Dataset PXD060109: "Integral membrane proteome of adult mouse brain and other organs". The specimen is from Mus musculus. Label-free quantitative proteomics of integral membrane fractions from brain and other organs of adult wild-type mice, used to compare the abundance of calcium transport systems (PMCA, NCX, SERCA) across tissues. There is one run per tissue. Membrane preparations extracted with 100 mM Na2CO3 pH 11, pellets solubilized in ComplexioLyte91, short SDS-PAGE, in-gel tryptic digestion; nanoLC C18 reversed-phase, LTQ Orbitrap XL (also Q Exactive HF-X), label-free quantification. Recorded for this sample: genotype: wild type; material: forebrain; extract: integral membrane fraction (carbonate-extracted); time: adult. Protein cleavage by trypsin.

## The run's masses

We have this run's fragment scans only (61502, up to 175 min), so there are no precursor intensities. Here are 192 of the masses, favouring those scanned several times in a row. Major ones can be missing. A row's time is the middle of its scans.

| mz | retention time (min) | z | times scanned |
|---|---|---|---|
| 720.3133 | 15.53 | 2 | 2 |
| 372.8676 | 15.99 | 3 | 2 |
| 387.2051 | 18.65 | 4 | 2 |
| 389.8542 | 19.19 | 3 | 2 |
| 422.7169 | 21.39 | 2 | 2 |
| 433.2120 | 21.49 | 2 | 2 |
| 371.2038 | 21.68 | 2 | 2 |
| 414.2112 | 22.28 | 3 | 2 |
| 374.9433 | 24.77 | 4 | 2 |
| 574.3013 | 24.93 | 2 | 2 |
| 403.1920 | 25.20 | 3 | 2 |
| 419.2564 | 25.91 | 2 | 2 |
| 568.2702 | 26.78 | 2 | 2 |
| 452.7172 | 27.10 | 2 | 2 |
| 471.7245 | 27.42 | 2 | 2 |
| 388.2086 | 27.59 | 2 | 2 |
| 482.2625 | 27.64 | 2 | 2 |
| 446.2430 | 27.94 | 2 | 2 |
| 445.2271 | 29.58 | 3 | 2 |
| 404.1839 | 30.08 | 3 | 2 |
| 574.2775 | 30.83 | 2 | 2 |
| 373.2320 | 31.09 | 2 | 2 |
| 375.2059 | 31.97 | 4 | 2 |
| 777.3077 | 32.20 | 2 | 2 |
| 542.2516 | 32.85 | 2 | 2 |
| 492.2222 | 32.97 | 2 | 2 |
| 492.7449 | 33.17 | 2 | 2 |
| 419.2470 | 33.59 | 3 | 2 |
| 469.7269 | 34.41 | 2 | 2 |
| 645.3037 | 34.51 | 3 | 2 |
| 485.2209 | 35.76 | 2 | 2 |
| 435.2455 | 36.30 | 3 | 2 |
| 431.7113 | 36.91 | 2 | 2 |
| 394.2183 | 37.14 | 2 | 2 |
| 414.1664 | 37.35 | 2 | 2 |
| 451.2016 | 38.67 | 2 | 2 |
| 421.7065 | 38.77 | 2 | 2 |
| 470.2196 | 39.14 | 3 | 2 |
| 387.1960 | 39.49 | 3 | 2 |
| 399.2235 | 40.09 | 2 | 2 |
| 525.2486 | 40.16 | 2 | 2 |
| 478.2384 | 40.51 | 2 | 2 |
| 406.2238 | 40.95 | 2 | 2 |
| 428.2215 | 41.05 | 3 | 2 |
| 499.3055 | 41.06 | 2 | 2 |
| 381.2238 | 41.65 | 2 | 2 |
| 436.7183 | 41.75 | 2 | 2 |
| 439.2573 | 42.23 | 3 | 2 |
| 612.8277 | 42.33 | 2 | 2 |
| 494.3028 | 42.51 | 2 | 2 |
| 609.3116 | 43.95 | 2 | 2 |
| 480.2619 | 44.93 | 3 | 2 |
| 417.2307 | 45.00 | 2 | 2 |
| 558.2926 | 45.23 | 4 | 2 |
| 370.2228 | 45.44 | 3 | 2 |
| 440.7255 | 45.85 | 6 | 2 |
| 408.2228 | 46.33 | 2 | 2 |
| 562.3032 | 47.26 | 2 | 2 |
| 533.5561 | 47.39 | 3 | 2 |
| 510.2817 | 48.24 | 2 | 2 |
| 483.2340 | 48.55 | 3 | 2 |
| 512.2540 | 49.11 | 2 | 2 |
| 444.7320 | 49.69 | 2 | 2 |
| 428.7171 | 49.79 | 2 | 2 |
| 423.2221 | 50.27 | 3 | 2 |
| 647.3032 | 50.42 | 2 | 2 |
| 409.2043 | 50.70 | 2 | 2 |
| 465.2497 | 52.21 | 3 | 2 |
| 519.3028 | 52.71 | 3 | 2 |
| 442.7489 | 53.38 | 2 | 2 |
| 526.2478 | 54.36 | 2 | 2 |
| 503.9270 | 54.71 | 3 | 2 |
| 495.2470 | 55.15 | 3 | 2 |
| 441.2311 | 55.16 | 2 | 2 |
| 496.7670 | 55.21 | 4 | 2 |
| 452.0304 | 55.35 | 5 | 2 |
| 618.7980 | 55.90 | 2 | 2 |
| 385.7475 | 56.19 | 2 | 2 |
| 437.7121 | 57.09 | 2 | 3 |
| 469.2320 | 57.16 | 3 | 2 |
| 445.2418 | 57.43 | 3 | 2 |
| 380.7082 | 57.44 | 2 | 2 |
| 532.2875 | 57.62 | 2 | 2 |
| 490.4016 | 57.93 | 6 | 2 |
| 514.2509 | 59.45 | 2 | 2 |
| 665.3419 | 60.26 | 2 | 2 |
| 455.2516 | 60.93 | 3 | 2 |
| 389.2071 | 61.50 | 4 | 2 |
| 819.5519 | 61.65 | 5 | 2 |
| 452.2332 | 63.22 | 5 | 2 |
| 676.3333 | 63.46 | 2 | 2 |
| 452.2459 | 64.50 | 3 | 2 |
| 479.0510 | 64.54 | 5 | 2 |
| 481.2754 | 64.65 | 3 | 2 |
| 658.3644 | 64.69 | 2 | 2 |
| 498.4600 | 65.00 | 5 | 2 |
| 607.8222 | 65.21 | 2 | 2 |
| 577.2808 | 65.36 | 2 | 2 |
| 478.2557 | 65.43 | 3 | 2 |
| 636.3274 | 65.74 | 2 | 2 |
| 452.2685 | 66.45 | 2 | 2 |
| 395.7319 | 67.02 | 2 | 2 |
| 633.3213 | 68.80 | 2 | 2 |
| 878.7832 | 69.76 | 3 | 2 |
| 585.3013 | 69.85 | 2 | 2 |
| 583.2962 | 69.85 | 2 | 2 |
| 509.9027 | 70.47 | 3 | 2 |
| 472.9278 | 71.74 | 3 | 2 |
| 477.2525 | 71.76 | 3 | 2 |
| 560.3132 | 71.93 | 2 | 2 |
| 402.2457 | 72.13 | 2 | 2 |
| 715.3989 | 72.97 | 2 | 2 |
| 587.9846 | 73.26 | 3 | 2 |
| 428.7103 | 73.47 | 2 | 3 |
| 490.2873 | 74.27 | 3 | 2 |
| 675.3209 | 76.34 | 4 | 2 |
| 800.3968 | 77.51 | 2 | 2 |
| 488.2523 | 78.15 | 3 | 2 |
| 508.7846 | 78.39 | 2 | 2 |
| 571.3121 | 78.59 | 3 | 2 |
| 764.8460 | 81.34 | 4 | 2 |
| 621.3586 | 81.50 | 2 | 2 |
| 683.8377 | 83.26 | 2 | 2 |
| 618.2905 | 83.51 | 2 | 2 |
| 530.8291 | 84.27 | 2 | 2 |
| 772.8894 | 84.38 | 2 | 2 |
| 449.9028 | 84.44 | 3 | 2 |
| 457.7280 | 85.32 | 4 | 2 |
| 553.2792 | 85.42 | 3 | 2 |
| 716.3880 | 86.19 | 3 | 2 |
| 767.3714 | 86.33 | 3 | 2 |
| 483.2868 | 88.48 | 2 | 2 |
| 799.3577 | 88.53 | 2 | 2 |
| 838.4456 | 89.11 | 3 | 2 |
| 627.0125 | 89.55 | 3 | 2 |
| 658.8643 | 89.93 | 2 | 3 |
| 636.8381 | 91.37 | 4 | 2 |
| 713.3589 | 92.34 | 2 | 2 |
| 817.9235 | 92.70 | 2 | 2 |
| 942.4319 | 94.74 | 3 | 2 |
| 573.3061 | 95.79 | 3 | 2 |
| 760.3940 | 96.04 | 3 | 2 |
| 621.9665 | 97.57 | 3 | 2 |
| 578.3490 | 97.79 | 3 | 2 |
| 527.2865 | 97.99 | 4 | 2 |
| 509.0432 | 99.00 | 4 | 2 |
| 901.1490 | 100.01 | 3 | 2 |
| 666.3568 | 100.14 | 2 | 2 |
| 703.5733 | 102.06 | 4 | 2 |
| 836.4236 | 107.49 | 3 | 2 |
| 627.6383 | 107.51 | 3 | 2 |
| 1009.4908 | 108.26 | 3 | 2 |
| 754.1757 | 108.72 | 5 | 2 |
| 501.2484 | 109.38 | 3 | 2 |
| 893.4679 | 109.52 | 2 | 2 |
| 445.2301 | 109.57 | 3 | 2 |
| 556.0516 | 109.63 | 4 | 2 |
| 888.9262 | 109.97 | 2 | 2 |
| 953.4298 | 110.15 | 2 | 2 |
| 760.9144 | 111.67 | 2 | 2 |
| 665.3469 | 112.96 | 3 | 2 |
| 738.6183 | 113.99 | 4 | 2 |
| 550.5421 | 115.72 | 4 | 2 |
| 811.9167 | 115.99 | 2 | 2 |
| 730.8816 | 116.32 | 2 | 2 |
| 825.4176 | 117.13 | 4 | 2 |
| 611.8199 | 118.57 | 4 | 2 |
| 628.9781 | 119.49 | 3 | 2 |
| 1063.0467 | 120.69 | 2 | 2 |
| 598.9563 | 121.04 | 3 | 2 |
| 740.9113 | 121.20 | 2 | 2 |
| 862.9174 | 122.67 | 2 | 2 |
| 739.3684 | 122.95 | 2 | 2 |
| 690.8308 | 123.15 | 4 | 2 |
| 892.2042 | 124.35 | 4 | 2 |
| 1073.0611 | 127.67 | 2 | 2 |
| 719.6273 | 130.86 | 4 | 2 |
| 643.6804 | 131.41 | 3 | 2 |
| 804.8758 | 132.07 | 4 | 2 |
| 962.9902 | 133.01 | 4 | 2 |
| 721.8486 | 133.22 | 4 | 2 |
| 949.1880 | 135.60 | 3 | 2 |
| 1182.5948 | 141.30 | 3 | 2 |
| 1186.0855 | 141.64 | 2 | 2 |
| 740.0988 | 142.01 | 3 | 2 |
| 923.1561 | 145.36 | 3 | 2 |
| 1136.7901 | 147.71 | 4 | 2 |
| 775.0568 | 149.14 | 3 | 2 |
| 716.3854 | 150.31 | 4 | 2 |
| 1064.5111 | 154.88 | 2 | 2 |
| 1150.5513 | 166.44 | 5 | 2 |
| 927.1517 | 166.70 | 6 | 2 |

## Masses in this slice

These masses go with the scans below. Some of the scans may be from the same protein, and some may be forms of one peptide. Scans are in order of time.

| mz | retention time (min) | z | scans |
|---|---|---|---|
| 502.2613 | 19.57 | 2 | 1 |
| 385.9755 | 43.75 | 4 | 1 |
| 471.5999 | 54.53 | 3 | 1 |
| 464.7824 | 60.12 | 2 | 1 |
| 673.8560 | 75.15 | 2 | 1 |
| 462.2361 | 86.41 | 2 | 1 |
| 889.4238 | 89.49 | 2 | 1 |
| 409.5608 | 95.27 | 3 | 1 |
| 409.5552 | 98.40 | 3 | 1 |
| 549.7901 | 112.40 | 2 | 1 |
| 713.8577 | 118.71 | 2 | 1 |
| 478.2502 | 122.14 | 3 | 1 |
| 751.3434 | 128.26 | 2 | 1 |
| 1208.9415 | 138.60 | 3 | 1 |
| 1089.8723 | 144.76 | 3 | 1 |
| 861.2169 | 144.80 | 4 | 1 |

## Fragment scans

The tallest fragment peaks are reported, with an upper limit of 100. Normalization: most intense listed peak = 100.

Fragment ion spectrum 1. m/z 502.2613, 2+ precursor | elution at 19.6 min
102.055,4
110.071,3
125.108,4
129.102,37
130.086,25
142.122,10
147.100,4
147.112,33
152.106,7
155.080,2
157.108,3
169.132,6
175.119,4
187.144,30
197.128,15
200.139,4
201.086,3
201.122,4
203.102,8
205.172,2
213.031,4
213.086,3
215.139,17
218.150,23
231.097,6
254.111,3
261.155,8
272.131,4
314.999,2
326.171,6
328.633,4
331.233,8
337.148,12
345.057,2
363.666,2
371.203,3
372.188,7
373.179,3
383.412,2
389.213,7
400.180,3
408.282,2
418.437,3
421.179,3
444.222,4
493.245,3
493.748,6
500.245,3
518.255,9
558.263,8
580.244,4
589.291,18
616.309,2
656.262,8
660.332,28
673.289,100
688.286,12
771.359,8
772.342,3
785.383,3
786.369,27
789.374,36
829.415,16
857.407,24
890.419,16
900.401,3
Candidate: RDTANDLAK
Probability: 0.99
Protein: BTB/POZ domain-containing protein KCTD16 (Kctd16, Q5DTY9)
What each peak is:
  147.11 y1
  218.15 y2
  331.23 y3
  272.13 b2
  373.18 b3
  444.22 b4
  558.26 b5
  673.29 b6
  337.15 b6++
  786.37 b7
  857.41 b8
  129.10 y1-H2O
  130.09 y1-NH3
  200.14 y2-H2O
  201.12 y2-NH3
  829.42 y8-H2O
  656.26 b6-NH3
  328.63 b6-NH3++
  493.75 precursor-NH3++

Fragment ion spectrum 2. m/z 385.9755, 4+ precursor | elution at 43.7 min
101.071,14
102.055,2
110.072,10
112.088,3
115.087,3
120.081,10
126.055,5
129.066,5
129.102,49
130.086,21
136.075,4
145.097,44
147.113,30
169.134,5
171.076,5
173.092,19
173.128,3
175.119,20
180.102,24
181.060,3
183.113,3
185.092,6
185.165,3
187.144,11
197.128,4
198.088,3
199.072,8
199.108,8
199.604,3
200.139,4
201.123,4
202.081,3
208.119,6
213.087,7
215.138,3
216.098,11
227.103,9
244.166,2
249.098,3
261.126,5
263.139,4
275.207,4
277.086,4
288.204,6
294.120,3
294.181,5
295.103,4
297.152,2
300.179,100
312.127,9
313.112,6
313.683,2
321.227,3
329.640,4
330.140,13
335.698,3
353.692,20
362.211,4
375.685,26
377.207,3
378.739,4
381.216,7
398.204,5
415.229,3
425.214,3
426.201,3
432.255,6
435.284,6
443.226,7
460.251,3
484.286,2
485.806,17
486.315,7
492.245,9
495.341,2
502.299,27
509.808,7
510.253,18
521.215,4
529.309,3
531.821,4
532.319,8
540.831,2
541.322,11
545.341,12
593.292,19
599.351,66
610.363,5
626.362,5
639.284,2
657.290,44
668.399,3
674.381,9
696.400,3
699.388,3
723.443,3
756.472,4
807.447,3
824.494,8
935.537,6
Candidate: QSNIQTLDRPIKK
Probability: 0.99
Protein: BTB/POZ domain-containing protein KCTD16 (Kctd16, Q5DTY9)
What each peak is:
  147.11 y1
  275.21 y2
  321.23 y5++
  756.47 y6
  378.74 y6++
  435.28 y7++
  485.81 y8++
  216.10 b2
  330.14 b3
  443.23 b4
  129.10 y1-H2O
  130.09 y1-NH3
  540.83 y9-H2O++
  541.32 y9-NH3++
  198.09 b2-H2O
  199.07 b2-NH3
  312.13 b3-H2O
  313.11 b3-NH3
  425.21 b4-H2O
  426.20 b4-NH3
  101.07 a1
  415.23 a4
  112.09 R-NH3 immonium

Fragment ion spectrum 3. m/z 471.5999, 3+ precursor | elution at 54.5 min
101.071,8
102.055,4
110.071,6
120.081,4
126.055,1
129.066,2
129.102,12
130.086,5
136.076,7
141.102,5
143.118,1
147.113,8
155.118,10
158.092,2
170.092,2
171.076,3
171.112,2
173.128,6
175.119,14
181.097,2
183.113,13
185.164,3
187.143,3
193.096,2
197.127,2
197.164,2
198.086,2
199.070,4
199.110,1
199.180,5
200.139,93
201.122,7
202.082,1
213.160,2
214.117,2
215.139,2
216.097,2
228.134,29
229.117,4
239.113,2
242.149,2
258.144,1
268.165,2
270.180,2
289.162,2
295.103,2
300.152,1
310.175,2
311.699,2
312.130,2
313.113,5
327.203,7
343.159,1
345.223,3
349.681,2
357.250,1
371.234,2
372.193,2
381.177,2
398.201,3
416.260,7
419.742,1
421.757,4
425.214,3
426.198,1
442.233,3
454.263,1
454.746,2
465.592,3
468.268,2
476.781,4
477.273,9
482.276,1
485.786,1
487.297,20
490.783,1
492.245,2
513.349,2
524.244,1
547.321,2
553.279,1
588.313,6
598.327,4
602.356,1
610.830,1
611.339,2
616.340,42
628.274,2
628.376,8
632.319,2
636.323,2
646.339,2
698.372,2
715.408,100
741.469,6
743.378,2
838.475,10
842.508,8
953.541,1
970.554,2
Against scan 2, this peptide measures about 128.10 Da lighter. The peaks in common include scan 2's b2 and y1. Moved by the same mass, divided by the ion's charge: that scan's y6 to 628.38 (y5 here), y7++ to 371.23 (y6++ here), y8++ to 421.76 (y7++ here).
Candidate: QSNIQTLDRPIK
Probability: 0.99
Protein: BTB/POZ domain-containing protein KCTD16 (Kctd16, Q5DTY9)
What each peak is:
  147.11 y1
  357.25 y3
  513.35 y4
  628.38 y5
  371.23 y6++
  842.51 y7
  421.76 y7++
  485.79 y8++
  216.10 b2
  129.10 y1-H2O
  130.09 y1-NH3
  953.54 y8-NH3
  476.78 y8-H2O++
  477.27 y8-NH3++
  198.09 b2-H2O
  199.07 b2-NH3
  312.13 b3-H2O
  313.11 b3-NH3
  425.21 b4-H2O
  426.20 b4-NH3
  101.07 a1
  465.59 precursor-H2O+++

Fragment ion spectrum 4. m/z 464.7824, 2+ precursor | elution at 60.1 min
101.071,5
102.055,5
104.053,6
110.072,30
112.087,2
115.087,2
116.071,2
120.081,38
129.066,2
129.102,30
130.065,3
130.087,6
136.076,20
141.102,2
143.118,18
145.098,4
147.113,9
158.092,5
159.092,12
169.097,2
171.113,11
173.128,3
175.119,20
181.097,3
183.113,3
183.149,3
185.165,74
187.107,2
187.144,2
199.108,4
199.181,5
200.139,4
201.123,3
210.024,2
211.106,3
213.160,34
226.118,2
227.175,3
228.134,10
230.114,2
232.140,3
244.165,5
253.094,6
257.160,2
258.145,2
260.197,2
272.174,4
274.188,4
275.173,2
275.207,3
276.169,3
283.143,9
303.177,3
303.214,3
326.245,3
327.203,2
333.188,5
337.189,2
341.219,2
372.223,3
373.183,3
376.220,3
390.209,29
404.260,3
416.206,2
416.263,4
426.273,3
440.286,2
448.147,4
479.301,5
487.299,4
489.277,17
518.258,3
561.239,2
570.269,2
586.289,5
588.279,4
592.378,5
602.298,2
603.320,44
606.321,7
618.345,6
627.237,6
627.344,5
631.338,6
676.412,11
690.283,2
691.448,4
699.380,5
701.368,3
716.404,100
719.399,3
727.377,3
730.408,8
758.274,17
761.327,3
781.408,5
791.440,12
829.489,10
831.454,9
Candidate: VILNVGGTR
Probability: 0.95
Other contenders: IVINVGGTR (0.05)
Another sequence also explains some of the peaks.
Protein: Voltage-gated potassium channel KCNC2 (Kcnc2, Q14B80)
What each peak is (top candidate):
  175.12 y1
  276.17 y2
  333.19 y3
  390.21 y4
  489.28 y5
  603.32 y6
  716.40 y7
  829.49 y8
  213.16 b2
  326.25 b3
  440.29 b4
  158.09 y1-NH3
  373.18 y4-NH3
  586.29 y6-NH3
  699.38 y7-NH3
  185.17 a2
  199.18 internal IL-CO
  200.14 internal LN-CO
  227.18 internal IL
  228.13 internal LN
  327.20 internal LNV
  341.22 internal ILN
  112.09 R-NH3 immonium
Looks chimeric with: M(ox)RGEAEAFAIGAR, 3+, precursor 465.57. Ions: y3 303.18, y4 416.26, y5 487.30, b6 690.28, b7 761.33

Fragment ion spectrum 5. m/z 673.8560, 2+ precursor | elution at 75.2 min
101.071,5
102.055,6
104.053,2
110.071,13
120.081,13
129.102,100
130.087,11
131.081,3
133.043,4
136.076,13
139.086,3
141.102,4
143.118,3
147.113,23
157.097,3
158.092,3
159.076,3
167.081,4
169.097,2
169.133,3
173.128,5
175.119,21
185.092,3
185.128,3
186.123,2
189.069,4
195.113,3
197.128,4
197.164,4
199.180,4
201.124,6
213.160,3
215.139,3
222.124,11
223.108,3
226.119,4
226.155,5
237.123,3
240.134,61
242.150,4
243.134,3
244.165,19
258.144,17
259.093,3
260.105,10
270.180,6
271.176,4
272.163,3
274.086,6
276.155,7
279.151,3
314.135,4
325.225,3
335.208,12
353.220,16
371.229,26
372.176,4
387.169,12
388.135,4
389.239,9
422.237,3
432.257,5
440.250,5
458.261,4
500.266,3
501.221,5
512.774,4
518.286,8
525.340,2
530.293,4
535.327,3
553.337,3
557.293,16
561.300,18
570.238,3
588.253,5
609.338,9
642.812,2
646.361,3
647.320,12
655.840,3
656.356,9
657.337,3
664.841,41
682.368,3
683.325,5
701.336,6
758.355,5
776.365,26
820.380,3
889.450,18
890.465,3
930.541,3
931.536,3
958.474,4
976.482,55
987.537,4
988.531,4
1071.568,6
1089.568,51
Candidate: EKLSIEEELEK
Probability: 0.99
Protein: BTB/POZ domain-containing protein KCTD16 (Kctd16, Q5DTY9)
What each peak is:
  147.11 y1
  276.16 y2
  389.24 y3
  518.29 y4
  647.32 y5
  776.37 y6
  889.45 y7
  976.48 y8
  1089.57 y9
  609.34 y10++
  258.14 b2
  371.23 b3
  458.26 b4
  958.47 b8
  129.10 y1-H2O
  130.09 y1-NH3
  758.36 y6-H2O
  240.13 b2-H2O
  353.22 b3-H2O
  440.25 b4-H2O
  553.34 b5-H2O
  102.06 a1
  173.13 internal LS-CO
  201.12 internal LS
  215.14 internal IE-CO
  243.13 internal IE
  259.09 internal EE
  372.18 internal IEE
  388.14 internal EEE
  501.22 internal IEEE

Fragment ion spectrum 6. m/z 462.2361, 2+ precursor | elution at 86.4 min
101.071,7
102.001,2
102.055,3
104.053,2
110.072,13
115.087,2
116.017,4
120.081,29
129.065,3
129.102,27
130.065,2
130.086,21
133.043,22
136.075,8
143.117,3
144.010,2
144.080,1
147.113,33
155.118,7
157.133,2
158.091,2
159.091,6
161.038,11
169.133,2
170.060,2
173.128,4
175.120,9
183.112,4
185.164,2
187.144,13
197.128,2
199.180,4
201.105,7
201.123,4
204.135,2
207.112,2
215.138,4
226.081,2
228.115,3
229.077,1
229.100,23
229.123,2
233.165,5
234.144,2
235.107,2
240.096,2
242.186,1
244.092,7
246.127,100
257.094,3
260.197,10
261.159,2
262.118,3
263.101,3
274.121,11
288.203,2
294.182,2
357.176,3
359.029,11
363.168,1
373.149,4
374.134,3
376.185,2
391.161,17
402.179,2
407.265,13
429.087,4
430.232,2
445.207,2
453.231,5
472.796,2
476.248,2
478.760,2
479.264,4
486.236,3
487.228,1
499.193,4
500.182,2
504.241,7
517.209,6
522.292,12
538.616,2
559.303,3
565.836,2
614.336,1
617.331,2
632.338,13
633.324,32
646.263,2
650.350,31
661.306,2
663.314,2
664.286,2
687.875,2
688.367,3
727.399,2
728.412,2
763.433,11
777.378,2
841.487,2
Candidate: C(cam)IQDFLK
Probability: 0.99
Protein: BTB/POZ domain-containing protein KCTD16 (Kctd16, Q5DTY9)
What each peak is:
  147.11 y1
  260.20 y2
  407.27 y3
  522.29 y4
  650.35 y5
  763.43 y6
  274.12 b2
  402.18 b3
  517.21 b4
  129.10 y1-H2O
  130.09 y1-NH3
  242.19 y2-H2O
  632.34 y5-H2O
  633.32 y5-NH3
  499.19 b4-H2O
  500.18 b4-NH3
  646.26 b5-H2O
  133.04 a1
  246.13 a2
  453.23 precursor-H2O++
  233.17 internal FL-CO
  235.11 internal DF-CO
  244.09 internal QD
  261.16 internal FL
  263.10 internal DF
  357.18 internal IQD
  376.19 internal DFL
  391.16 internal QDF
  504.24 internal IQDF
  101.07 Q immonium
  120.08 F immonium

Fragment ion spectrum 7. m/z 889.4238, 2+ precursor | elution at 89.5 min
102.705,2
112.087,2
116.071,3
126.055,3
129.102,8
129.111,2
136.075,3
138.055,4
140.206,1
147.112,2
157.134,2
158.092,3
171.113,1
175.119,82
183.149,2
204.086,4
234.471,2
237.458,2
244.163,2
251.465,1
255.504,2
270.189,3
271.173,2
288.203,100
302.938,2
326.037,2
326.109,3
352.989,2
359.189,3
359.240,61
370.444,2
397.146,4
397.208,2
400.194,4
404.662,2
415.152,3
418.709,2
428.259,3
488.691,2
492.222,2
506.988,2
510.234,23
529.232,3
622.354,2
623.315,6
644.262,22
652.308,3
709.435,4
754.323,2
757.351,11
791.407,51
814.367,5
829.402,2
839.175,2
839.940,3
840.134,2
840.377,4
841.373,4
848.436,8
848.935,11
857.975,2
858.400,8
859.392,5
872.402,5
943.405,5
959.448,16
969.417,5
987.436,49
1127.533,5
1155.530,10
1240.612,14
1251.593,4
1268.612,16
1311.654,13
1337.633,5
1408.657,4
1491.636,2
Candidate: AGDREDITEPAIC(triox)ALR
Probability: 0.90
Protein: Catenin beta-1 (Ctnnb1, Q02248)
What each peak is:
  175.12 y1
  288.20 y2
  359.24 y3
  510.23 y4
  623.32 y5
  791.41 y7
  400.19 b4
  529.23 b5
  644.26 b6
  757.35 b7
  858.40 b8
  987.44 b9
  1155.53 b11
  1268.61 b12
  158.09 y1-NH3
  271.17 y2-NH3
  492.22 y4-H2O
  840.38 b8-H2O
  841.37 b8-NH3
  1251.59 b12-NH3
  959.45 a9
  1127.53 a11
  1240.61 a12
  112.09 R-NH3 immonium

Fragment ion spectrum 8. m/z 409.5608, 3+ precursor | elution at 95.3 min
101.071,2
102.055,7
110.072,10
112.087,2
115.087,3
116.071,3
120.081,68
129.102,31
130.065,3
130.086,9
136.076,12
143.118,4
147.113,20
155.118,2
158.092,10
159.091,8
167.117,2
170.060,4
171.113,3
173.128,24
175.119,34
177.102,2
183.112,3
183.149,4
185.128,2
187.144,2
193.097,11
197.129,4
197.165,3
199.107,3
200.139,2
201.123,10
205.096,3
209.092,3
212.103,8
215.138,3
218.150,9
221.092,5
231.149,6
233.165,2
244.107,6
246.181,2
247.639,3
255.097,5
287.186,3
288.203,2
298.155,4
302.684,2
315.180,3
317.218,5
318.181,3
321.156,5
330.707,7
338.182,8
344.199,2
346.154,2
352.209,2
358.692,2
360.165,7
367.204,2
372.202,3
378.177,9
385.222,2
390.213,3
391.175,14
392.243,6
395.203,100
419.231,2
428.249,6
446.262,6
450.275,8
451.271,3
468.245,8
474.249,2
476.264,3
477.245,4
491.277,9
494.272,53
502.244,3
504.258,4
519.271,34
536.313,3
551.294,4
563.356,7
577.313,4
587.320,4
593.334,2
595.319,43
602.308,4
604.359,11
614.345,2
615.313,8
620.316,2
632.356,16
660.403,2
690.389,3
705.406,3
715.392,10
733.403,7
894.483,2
Candidate: KWGFITVGYR
Probability: 0.99
Protein: BTB/POZ domain-containing protein KCTD16 (Kctd16, Q5DTY9)
What each peak is:
  175.12 y1
  338.18 y2
  395.20 y3
  494.27 y4
  247.64 y4++
  595.32 y5
  315.18 b2
  158.09 b2++
  372.20 b3
  519.27 b4
  632.36 b5
  733.40 b6
  367.20 b6++
  321.16 y2-NH3
  378.18 y3-NH3
  476.26 y4-H2O
  477.25 y4-NH3
  577.31 y5-H2O
  690.39 y6-H2O
  419.23 y7-H2O++
  894.48 y8-H2O
  298.16 b2-NH3
  502.24 b4-NH3
  614.35 b5-H2O
  715.39 b6-H2O
  358.69 b6-NH3++
  287.19 a2
  491.28 a4
  604.36 a5
  705.41 a6
  173.13 internal TV-CO
  177.10 internal GF-CO
  183.11 internal TV-H2O
  187.14 internal IT-CO
  193.10 internal GY-CO
  197.13 internal IT-H2O
  201.12 internal TV
  205.10 internal GF
  215.14 internal IT
  221.09 internal GY
  244.11 internal WG
  318.18 internal GFI
  391.18 internal WGF
  504.26 internal WGFI
  112.09 R-NH3 immonium
  120.08 F immonium
  136.08 Y immonium
  159.09 W immonium

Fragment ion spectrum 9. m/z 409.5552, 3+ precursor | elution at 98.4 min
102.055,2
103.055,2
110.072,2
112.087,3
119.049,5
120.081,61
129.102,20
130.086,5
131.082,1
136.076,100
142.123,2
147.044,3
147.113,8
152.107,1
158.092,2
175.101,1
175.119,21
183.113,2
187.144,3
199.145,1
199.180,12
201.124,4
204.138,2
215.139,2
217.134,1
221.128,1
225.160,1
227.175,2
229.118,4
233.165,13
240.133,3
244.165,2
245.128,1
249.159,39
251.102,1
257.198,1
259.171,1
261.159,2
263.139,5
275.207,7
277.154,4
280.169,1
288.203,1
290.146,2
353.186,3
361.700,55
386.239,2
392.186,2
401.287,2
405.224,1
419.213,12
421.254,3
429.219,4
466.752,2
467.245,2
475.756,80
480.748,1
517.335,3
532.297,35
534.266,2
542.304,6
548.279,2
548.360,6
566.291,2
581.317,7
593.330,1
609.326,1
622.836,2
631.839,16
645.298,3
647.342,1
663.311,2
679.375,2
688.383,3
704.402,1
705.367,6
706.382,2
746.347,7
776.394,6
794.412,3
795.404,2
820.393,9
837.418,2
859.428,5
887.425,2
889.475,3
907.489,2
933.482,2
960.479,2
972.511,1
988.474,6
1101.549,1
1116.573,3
Candidate: YILDYLRDR
Probability: 0.99
Protein: BTB/POZ domain-containing protein KCTD16 (Kctd16, Q5DTY9)
What each peak is:
  175.12 y1
  290.15 y2
  280.17 y4++
  361.70 y5++
  837.42 y6
  419.21 y6++
  475.76 y7++
  532.30 y8++
  277.15 b2
  158.09 y1-NH3
  429.22 y3-NH3
  542.30 y4-NH3
  705.37 y5-NH3
  353.19 y5-NH3++
  820.39 y6-NH3
  933.48 y7-NH3
  466.75 y7-H2O++
  467.25 y7-NH3++
  249.16 a2
  199.18 internal IL-CO
  201.12 internal LD-CO
  227.18 internal IL
  229.12 internal LD
  548.28 internal DYLR
  112.09 R-NH3 immonium
  136.08 Y immonium

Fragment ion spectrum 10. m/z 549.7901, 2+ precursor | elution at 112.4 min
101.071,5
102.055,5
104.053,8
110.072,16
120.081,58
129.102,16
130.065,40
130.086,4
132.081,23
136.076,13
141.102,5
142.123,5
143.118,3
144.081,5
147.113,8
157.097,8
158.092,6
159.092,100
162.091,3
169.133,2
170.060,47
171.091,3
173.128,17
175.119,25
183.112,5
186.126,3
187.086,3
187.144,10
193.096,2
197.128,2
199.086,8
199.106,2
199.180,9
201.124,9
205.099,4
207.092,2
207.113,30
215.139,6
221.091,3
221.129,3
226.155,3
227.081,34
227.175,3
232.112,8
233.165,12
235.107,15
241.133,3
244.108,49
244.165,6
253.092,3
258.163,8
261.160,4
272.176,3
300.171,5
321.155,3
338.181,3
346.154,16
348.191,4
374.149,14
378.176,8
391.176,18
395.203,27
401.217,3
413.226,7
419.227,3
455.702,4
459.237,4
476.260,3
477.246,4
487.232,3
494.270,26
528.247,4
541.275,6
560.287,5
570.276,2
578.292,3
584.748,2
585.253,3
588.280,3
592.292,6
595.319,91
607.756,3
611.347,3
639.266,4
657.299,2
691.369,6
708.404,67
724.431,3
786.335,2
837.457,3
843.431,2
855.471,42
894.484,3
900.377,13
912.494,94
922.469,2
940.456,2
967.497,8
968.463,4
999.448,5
Relative to scan 8, this peptide measures about 128.09 Da lighter. The peaks in common include that scan's y1, y2, y3, y4 and y5. Moved by the same mass: that scan's b3 to 244.11 (b2 here), b4 to 391.18 (b3 here).
Candidate: WGFITVGYR
Probability: 0.99
Protein: BTB/POZ domain-containing protein KCTD16 (Kctd16, Q5DTY9)
What each peak is:
  175.12 y1
  338.18 y2
  395.20 y3
  494.27 y4
  595.32 y5
  708.40 y6
  855.47 y7
  912.49 y8
  244.11 b2
  391.18 b3
  158.09 y1-NH3
  321.16 y2-NH3
  378.18 y3-NH3
  476.26 y4-H2O
  477.25 y4-NH3
  578.29 y5-NH3
  837.46 y7-H2O
  894.48 y8-H2O
  541.28 precursor-NH3++
  129.10 internal VG-CO
  157.10 internal VG
  173.13 internal TV-CO
  183.11 internal TV-H2O
  187.14 internal IT-CO
  193.10 internal GY-CO
  197.13 internal IT-H2O
  201.12 internal TV
  205.10 internal GF
  215.14 internal IT
  221.09 internal GY
  233.17 internal FI-CO
  261.16 internal FI
  419.23 internal GFIT
  120.08 F immonium
  136.08 Y immonium
  159.09 W immonium

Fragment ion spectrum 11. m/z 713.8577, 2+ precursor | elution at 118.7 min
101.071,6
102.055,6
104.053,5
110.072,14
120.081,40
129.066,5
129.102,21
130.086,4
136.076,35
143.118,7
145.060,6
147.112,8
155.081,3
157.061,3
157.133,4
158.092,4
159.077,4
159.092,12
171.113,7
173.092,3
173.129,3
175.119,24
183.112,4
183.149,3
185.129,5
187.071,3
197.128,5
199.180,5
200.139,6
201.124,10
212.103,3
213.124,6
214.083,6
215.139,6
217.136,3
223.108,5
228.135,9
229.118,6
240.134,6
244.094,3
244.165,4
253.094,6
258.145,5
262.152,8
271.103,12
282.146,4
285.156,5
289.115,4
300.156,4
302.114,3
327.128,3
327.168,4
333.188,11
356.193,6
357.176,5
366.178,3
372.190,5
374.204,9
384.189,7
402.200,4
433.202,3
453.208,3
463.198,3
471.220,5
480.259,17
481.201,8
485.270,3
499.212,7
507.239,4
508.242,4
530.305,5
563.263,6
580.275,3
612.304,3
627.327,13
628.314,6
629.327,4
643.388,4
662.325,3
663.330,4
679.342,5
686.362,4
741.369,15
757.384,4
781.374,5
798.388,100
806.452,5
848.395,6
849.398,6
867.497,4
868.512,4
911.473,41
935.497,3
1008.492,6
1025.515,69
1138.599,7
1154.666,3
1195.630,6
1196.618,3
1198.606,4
Candidate: GSSGLNLGNFFASR
Probability: 0.99
Protein: Peptidyl-glycine alpha-amidating monooxygenase (Pam, P97467)
What each peak is:
  175.12 y1
  262.15 y2
  333.19 y3
  480.26 y4
  627.33 y5
  741.37 y6
  798.39 y7
  911.47 y8
  1025.52 y9
  1138.60 y10
  1195.63 y11
  145.06 b2
  289.12 b4
  402.20 b5
  629.33 b7
  158.09 y1-NH3
  781.37 y7-NH3
  1008.49 y9-NH3
  214.08 b3-H2O
  271.10 b4-H2O
  384.19 b5-H2O
  499.21 b6-NH3
  612.30 b7-NH3
  374.20 a5
  143.12 internal GL-CO
  159.08 internal AS
  171.11 internal GL
  200.14 internal LN-CO
  228.14 internal LN
  240.13 internal SGL-H2O
  258.15 internal SGL
  285.16 internal GLN
  372.19 internal SGLN
  120.08 F immonium

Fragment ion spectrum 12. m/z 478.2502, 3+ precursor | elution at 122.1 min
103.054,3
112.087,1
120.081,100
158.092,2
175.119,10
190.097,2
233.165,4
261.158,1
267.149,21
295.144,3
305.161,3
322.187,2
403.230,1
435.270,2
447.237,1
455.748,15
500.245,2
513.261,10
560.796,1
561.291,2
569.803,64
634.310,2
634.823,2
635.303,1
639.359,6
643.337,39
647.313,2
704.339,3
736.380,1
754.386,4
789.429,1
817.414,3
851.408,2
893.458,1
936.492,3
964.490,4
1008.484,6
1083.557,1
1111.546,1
Candidate: FFIDRDGFLFR
Probability: 0.75
Other contenders: FFLDRDGFLFR (0.25)
These differ only by I and L, which have the same mass.
Protein: BTB/POZ domain-containing protein KCTD16 (Kctd16, Q5DTY9) (or a close relative)
What each peak is (top candidate):
  175.12 y1
  322.19 y2
  435.27 y3
  639.36 y5
  754.39 y6
  455.75 y7++
  513.26 y8++
  569.80 y9++
  643.34 y10++
  295.14 b2
  851.41 b7
  1111.55 b9
  158.09 y1-NH3
  305.16 y2-NH3
  736.38 y6-H2O
  893.46 y7-NH3
  447.24 y7-NH3++
  1008.48 y8-NH3
  560.80 y9-H2O++
  561.29 y9-NH3++
  634.82 y10-NH3++
  267.15 a2
  1083.56 a9
  233.17 internal FI-CO
  261.16 internal FI
  500.25 internal IDRD
  112.09 R-NH3 immonium
  120.08 F immonium

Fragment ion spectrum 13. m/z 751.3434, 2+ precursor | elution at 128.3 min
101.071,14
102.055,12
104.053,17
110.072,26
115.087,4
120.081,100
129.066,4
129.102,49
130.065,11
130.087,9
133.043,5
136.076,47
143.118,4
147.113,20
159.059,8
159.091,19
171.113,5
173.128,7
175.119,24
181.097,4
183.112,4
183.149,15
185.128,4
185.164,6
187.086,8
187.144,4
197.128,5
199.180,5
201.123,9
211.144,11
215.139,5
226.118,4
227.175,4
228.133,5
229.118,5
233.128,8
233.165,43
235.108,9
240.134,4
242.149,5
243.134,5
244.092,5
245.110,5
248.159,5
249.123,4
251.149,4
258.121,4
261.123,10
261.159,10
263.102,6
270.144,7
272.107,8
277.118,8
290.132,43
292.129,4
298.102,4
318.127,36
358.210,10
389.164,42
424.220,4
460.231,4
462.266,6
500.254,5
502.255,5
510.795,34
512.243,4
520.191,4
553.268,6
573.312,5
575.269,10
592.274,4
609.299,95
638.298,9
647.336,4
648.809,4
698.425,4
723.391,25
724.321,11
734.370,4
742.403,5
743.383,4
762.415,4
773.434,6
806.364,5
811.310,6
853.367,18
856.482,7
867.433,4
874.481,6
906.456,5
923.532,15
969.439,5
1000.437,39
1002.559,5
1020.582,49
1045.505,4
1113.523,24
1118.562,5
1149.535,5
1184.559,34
Candidate: MWALFEDPYSSR
Probability: 0.99
Protein: Voltage-gated potassium channel KCNC2 (Kcnc2, Q14B80) (or a close relative)
What each peak is:
  175.12 y1
  512.24 y4
  609.30 y5
  724.32 y6
  853.37 y7
  1000.44 y8
  1113.52 y9
  1184.56 y10
  318.13 b2
  389.16 b3
  592.27 y5-NH3
  290.13 a2
  185.13 internal AL
  233.13 internal PY-CO
  233.17 internal LF-CO
  249.12 internal FE-CO
  258.12 internal WA
  261.12 internal PY
  261.16 internal LF
  277.12 internal FE
  102.06 E immonium
  104.05 M immonium
  120.08 F immonium
  136.08 Y immonium
  159.09 W immonium

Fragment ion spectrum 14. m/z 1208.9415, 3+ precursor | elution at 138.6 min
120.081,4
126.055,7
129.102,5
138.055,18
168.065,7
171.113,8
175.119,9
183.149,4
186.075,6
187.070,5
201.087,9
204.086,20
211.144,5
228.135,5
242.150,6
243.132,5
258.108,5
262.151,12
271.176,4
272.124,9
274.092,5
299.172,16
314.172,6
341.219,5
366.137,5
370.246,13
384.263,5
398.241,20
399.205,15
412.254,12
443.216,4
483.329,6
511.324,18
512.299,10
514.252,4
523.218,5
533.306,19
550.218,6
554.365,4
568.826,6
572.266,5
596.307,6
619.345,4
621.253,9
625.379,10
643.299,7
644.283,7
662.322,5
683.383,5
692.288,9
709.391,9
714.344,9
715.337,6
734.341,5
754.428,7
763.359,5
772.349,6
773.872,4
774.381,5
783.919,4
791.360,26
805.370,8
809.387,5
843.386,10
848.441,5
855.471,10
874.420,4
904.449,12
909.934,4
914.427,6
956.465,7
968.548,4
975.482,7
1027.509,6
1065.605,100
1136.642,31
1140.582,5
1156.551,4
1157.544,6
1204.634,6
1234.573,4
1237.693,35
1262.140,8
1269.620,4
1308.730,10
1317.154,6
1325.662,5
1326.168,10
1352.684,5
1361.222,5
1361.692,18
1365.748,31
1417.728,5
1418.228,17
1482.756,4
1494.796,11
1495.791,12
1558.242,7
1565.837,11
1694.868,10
Candidate: VAAGVLC(triox)ELAQDKEAAEAIEAEGATAPLTELLHSR
Probability: 0.90
Protein: Catenin beta-1 (Ctnnb1, Q02248)
What each peak is:
  175.12 y1
  262.15 y2
  399.21 y3
  512.30 y4
  625.38 y5
  754.43 y6
  855.47 y7
  968.55 y8
  1065.61 y9
  533.31 y9++
  1136.64 y10
  568.83 y10++
  1237.69 y11
  619.35 y11++
  1308.73 y12
  1365.75 y13
  683.38 y13++
  1494.80 y14
  1565.84 y15
  1694.87 y16
  1325.66 y25++
  1417.73 y27++
  171.11 b2
  242.15 b3
  299.17 b4
  398.24 b5
  511.32 b6
  662.32 b7
  791.36 b8
  904.45 b9
  975.48 b10
  773.87 b15++
  809.39 b16++
  1317.15 y25-NH3++
  1352.68 y26-NH3++
  271.18 a4
  370.25 a5
  483.33 a6
  183.15 internal PL-CO
  187.07 internal EG
  201.09 internal EA
  211.14 internal PL
  228.14 internal AGV
  243.13 internal EL
  258.11 internal AEG
  272.12 internal EAA
  314.17 internal ELA
  341.22 internal AGVL
  443.22 internal EAIE
  1326.17 y25++ isotope
  1495.79 y14 isotope

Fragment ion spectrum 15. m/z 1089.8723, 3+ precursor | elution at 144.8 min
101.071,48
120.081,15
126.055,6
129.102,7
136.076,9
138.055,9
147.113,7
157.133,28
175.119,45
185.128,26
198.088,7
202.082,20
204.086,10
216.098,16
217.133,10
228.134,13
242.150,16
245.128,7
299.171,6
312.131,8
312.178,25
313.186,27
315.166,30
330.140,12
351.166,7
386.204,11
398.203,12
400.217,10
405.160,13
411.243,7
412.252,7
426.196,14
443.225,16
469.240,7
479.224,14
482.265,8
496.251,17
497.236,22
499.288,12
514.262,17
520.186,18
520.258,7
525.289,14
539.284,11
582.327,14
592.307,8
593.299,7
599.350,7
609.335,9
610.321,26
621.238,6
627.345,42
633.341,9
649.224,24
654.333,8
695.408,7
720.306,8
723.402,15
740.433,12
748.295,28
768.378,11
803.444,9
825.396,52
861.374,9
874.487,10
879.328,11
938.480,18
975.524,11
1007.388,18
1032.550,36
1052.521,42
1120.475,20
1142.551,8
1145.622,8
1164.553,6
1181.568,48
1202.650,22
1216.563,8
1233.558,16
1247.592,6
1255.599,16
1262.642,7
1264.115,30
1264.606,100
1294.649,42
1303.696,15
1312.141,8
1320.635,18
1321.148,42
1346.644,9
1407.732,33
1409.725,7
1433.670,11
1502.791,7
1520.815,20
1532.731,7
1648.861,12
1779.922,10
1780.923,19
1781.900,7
Candidate: ALQSNILPFC(cam)DEVMQ(deam)LLLENLGNENVHR
Probability: 0.60
Protein: Importin subunit beta-1 (Kpnb1, P70168), if the peptide is right
What each peak is:
  175.12 y1
  312.18 y2
  411.24 y3
  525.29 y4
  654.33 y5
  768.38 y6
  825.40 y7
  938.48 y8
  1052.52 y9
  1181.57 y10
  1294.65 y11
  1407.73 y12
  1520.82 y13
  1264.61 y21++
  1321.15 y22++
  185.13 b2
  313.19 b3
  400.22 b4
  514.26 b5
  627.35 b6
  740.43 b7
  1255.60 y21-H2O++
  1312.14 y22-H2O++
  496.25 b5-H2O
  497.24 b5-NH3
  609.34 b6-H2O
  610.32 b6-NH3
  723.40 b7-NH3
  157.13 a2
  599.35 a6
  198.09 internal QS-H2O
  202.08 internal SN
  216.10 internal QS
  217.13 internal PF-CO
  228.13 internal NI
  242.15 internal LQ
  245.13 internal PF
  312.13 internal QSN-H2O
  315.17 internal SNI
  330.14 internal QSN
  405.16 internal PFC(cam)
  443.23 internal LQSN
  520.19 internal PFC(cam)D
  649.22 internal PFC(cam)DE
  748.30 internal PFC(cam)DEV
  101.07 Q immonium
  120.08 F immonium

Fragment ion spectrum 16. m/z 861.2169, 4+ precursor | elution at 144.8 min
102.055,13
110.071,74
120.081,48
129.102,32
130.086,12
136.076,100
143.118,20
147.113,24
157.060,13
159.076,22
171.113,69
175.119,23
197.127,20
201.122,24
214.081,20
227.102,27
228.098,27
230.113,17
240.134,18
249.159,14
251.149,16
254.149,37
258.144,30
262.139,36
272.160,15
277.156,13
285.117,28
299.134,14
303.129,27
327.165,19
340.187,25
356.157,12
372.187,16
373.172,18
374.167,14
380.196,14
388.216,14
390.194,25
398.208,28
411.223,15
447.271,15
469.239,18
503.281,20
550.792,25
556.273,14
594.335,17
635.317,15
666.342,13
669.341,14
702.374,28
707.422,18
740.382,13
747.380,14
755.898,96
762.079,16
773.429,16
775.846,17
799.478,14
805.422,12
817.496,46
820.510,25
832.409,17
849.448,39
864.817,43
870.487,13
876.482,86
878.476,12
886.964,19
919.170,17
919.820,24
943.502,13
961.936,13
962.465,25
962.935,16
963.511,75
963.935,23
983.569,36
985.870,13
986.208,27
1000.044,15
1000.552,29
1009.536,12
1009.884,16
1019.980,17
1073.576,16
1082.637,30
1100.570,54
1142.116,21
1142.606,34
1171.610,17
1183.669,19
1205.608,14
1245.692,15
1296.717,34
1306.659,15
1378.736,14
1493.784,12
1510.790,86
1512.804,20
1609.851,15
Candidate: LGSSAASLYPVLHFLLYVPELAHSPLYIQDK
Probability: 0.99
Protein: GPI-anchor transamidase component PIGS (Pigs, Q6PD26)
What each peak is:
  147.11 y1
  262.14 y2
  390.19 y3
  503.28 y4
  666.34 y5
  876.48 y7
  963.51 y8
  1100.57 y9
  550.79 y9++
  1171.61 y10
  1510.79 y13
  755.90 y13++
  1609.85 y14
  805.42 y14++
  886.96 y15++
  943.50 y16++
  1000.04 y17++
  1073.58 y18++
  1142.12 y19++
  864.82 y22+++
  919.17 y23+++
  985.87 y25+++
  1009.54 y26+++
  171.11 b2
  258.14 b3
  129.10 y1-H2O
  130.09 y1-NH3
  372.19 y3-H2O
  373.17 y3-NH3
  747.38 y13-NH3++
  240.13 b3-H2O
  327.17 b4-H2O
  398.21 b5-H2O
  469.24 b6-H2O
  556.27 b7-H2O
  832.41 b9-H2O
  143.12 a2
  159.08 internal SA
  197.13 internal PV
  201.12 internal SL
  227.10 internal PE
  230.11 internal SAA
  249.16 internal LY-CO
  251.15 internal LH
  254.15 internal ASL-H2O
  272.16 internal ASL
  277.16 internal LY
  303.13 internal GSSA
  340.19 internal PEL
  411.22 internal PELA
  447.27 internal PVLH
  594.34 internal PVLHF
  635.32 internal PELAHS
  707.42 internal PVLHFL
  102.06 E immonium
  110.07 H immonium
  120.08 F immonium
  136.08 Y immonium
  986.21 y25+++ isotope
  1000.55 y17++ isotope

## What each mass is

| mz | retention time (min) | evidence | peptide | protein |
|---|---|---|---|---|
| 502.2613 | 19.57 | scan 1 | RDTANDLAK | Kctd16 |
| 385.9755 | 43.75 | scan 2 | QSNIQTLDRPIKK | Kctd16 |
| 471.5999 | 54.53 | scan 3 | QSNIQTLDRPIK | Kctd16 |
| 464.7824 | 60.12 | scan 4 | VILNVGGTR | Kcnc2 |
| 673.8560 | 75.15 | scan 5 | EKLSIEEELEK | Kctd16 |
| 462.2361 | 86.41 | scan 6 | C(cam)IQDFLK | Kctd16 |
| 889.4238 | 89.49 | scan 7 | AGDREDITEPAIC(triox)ALR | Ctnnb1 |
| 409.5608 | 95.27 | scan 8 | KWGFITVGYR | Kctd16 |
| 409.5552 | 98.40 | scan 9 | YILDYLRDR | Kctd16 |
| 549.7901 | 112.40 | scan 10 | WGFITVGYR | Kctd16 |
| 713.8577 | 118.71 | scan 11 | GSSGLNLGNFFASR | Pam |
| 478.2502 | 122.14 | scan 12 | FFIDRDGFLFR (I or L uncertain) | Kctd16 (or a close relative) |
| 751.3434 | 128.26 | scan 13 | MWALFEDPYSSR | Kcnc2 (or a close relative) |
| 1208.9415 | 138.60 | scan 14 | VAAGVLC(triox)ELAQDKEAAEAIEAEGATAPLTELLHSR | Ctnnb1 |
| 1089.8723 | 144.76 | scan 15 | ALQSNILPFC(cam)DEVMQ(deam)LLLENLGNENVHR (uncertain) | Kpnb1, if the peptide is right |
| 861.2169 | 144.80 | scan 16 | LGSSAASLYPVLHFLLYVPELAHSPLYIQDK | Pigs |

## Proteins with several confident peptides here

- Scans 1, 2, 3, 5, 6, 8, 9, 10 and 12: 9 peptides of BTB/POZ domain-containing protein KCTD16 (Kctd16, Q5DTY9). These scans cover residues 59-67, 73-92, 162-171, 335-347 and 386-403 of its 427 residues. 1 of the peptides could also come from a close relative.
- Scans 4 and 13: 2 peptides of Voltage-gated potassium channel KCNC2 (Kcnc2, Q14B80). These scans cover residues 10-18 and 219-230 of its 642 residues. 1 of the peptides could also come from a close relative.
- Scans 7 and 14: 2 peptides of Catenin beta-1 (Ctnnb1, Q02248). These scans cover residues 454-469 and 613-647 of its 781 residues.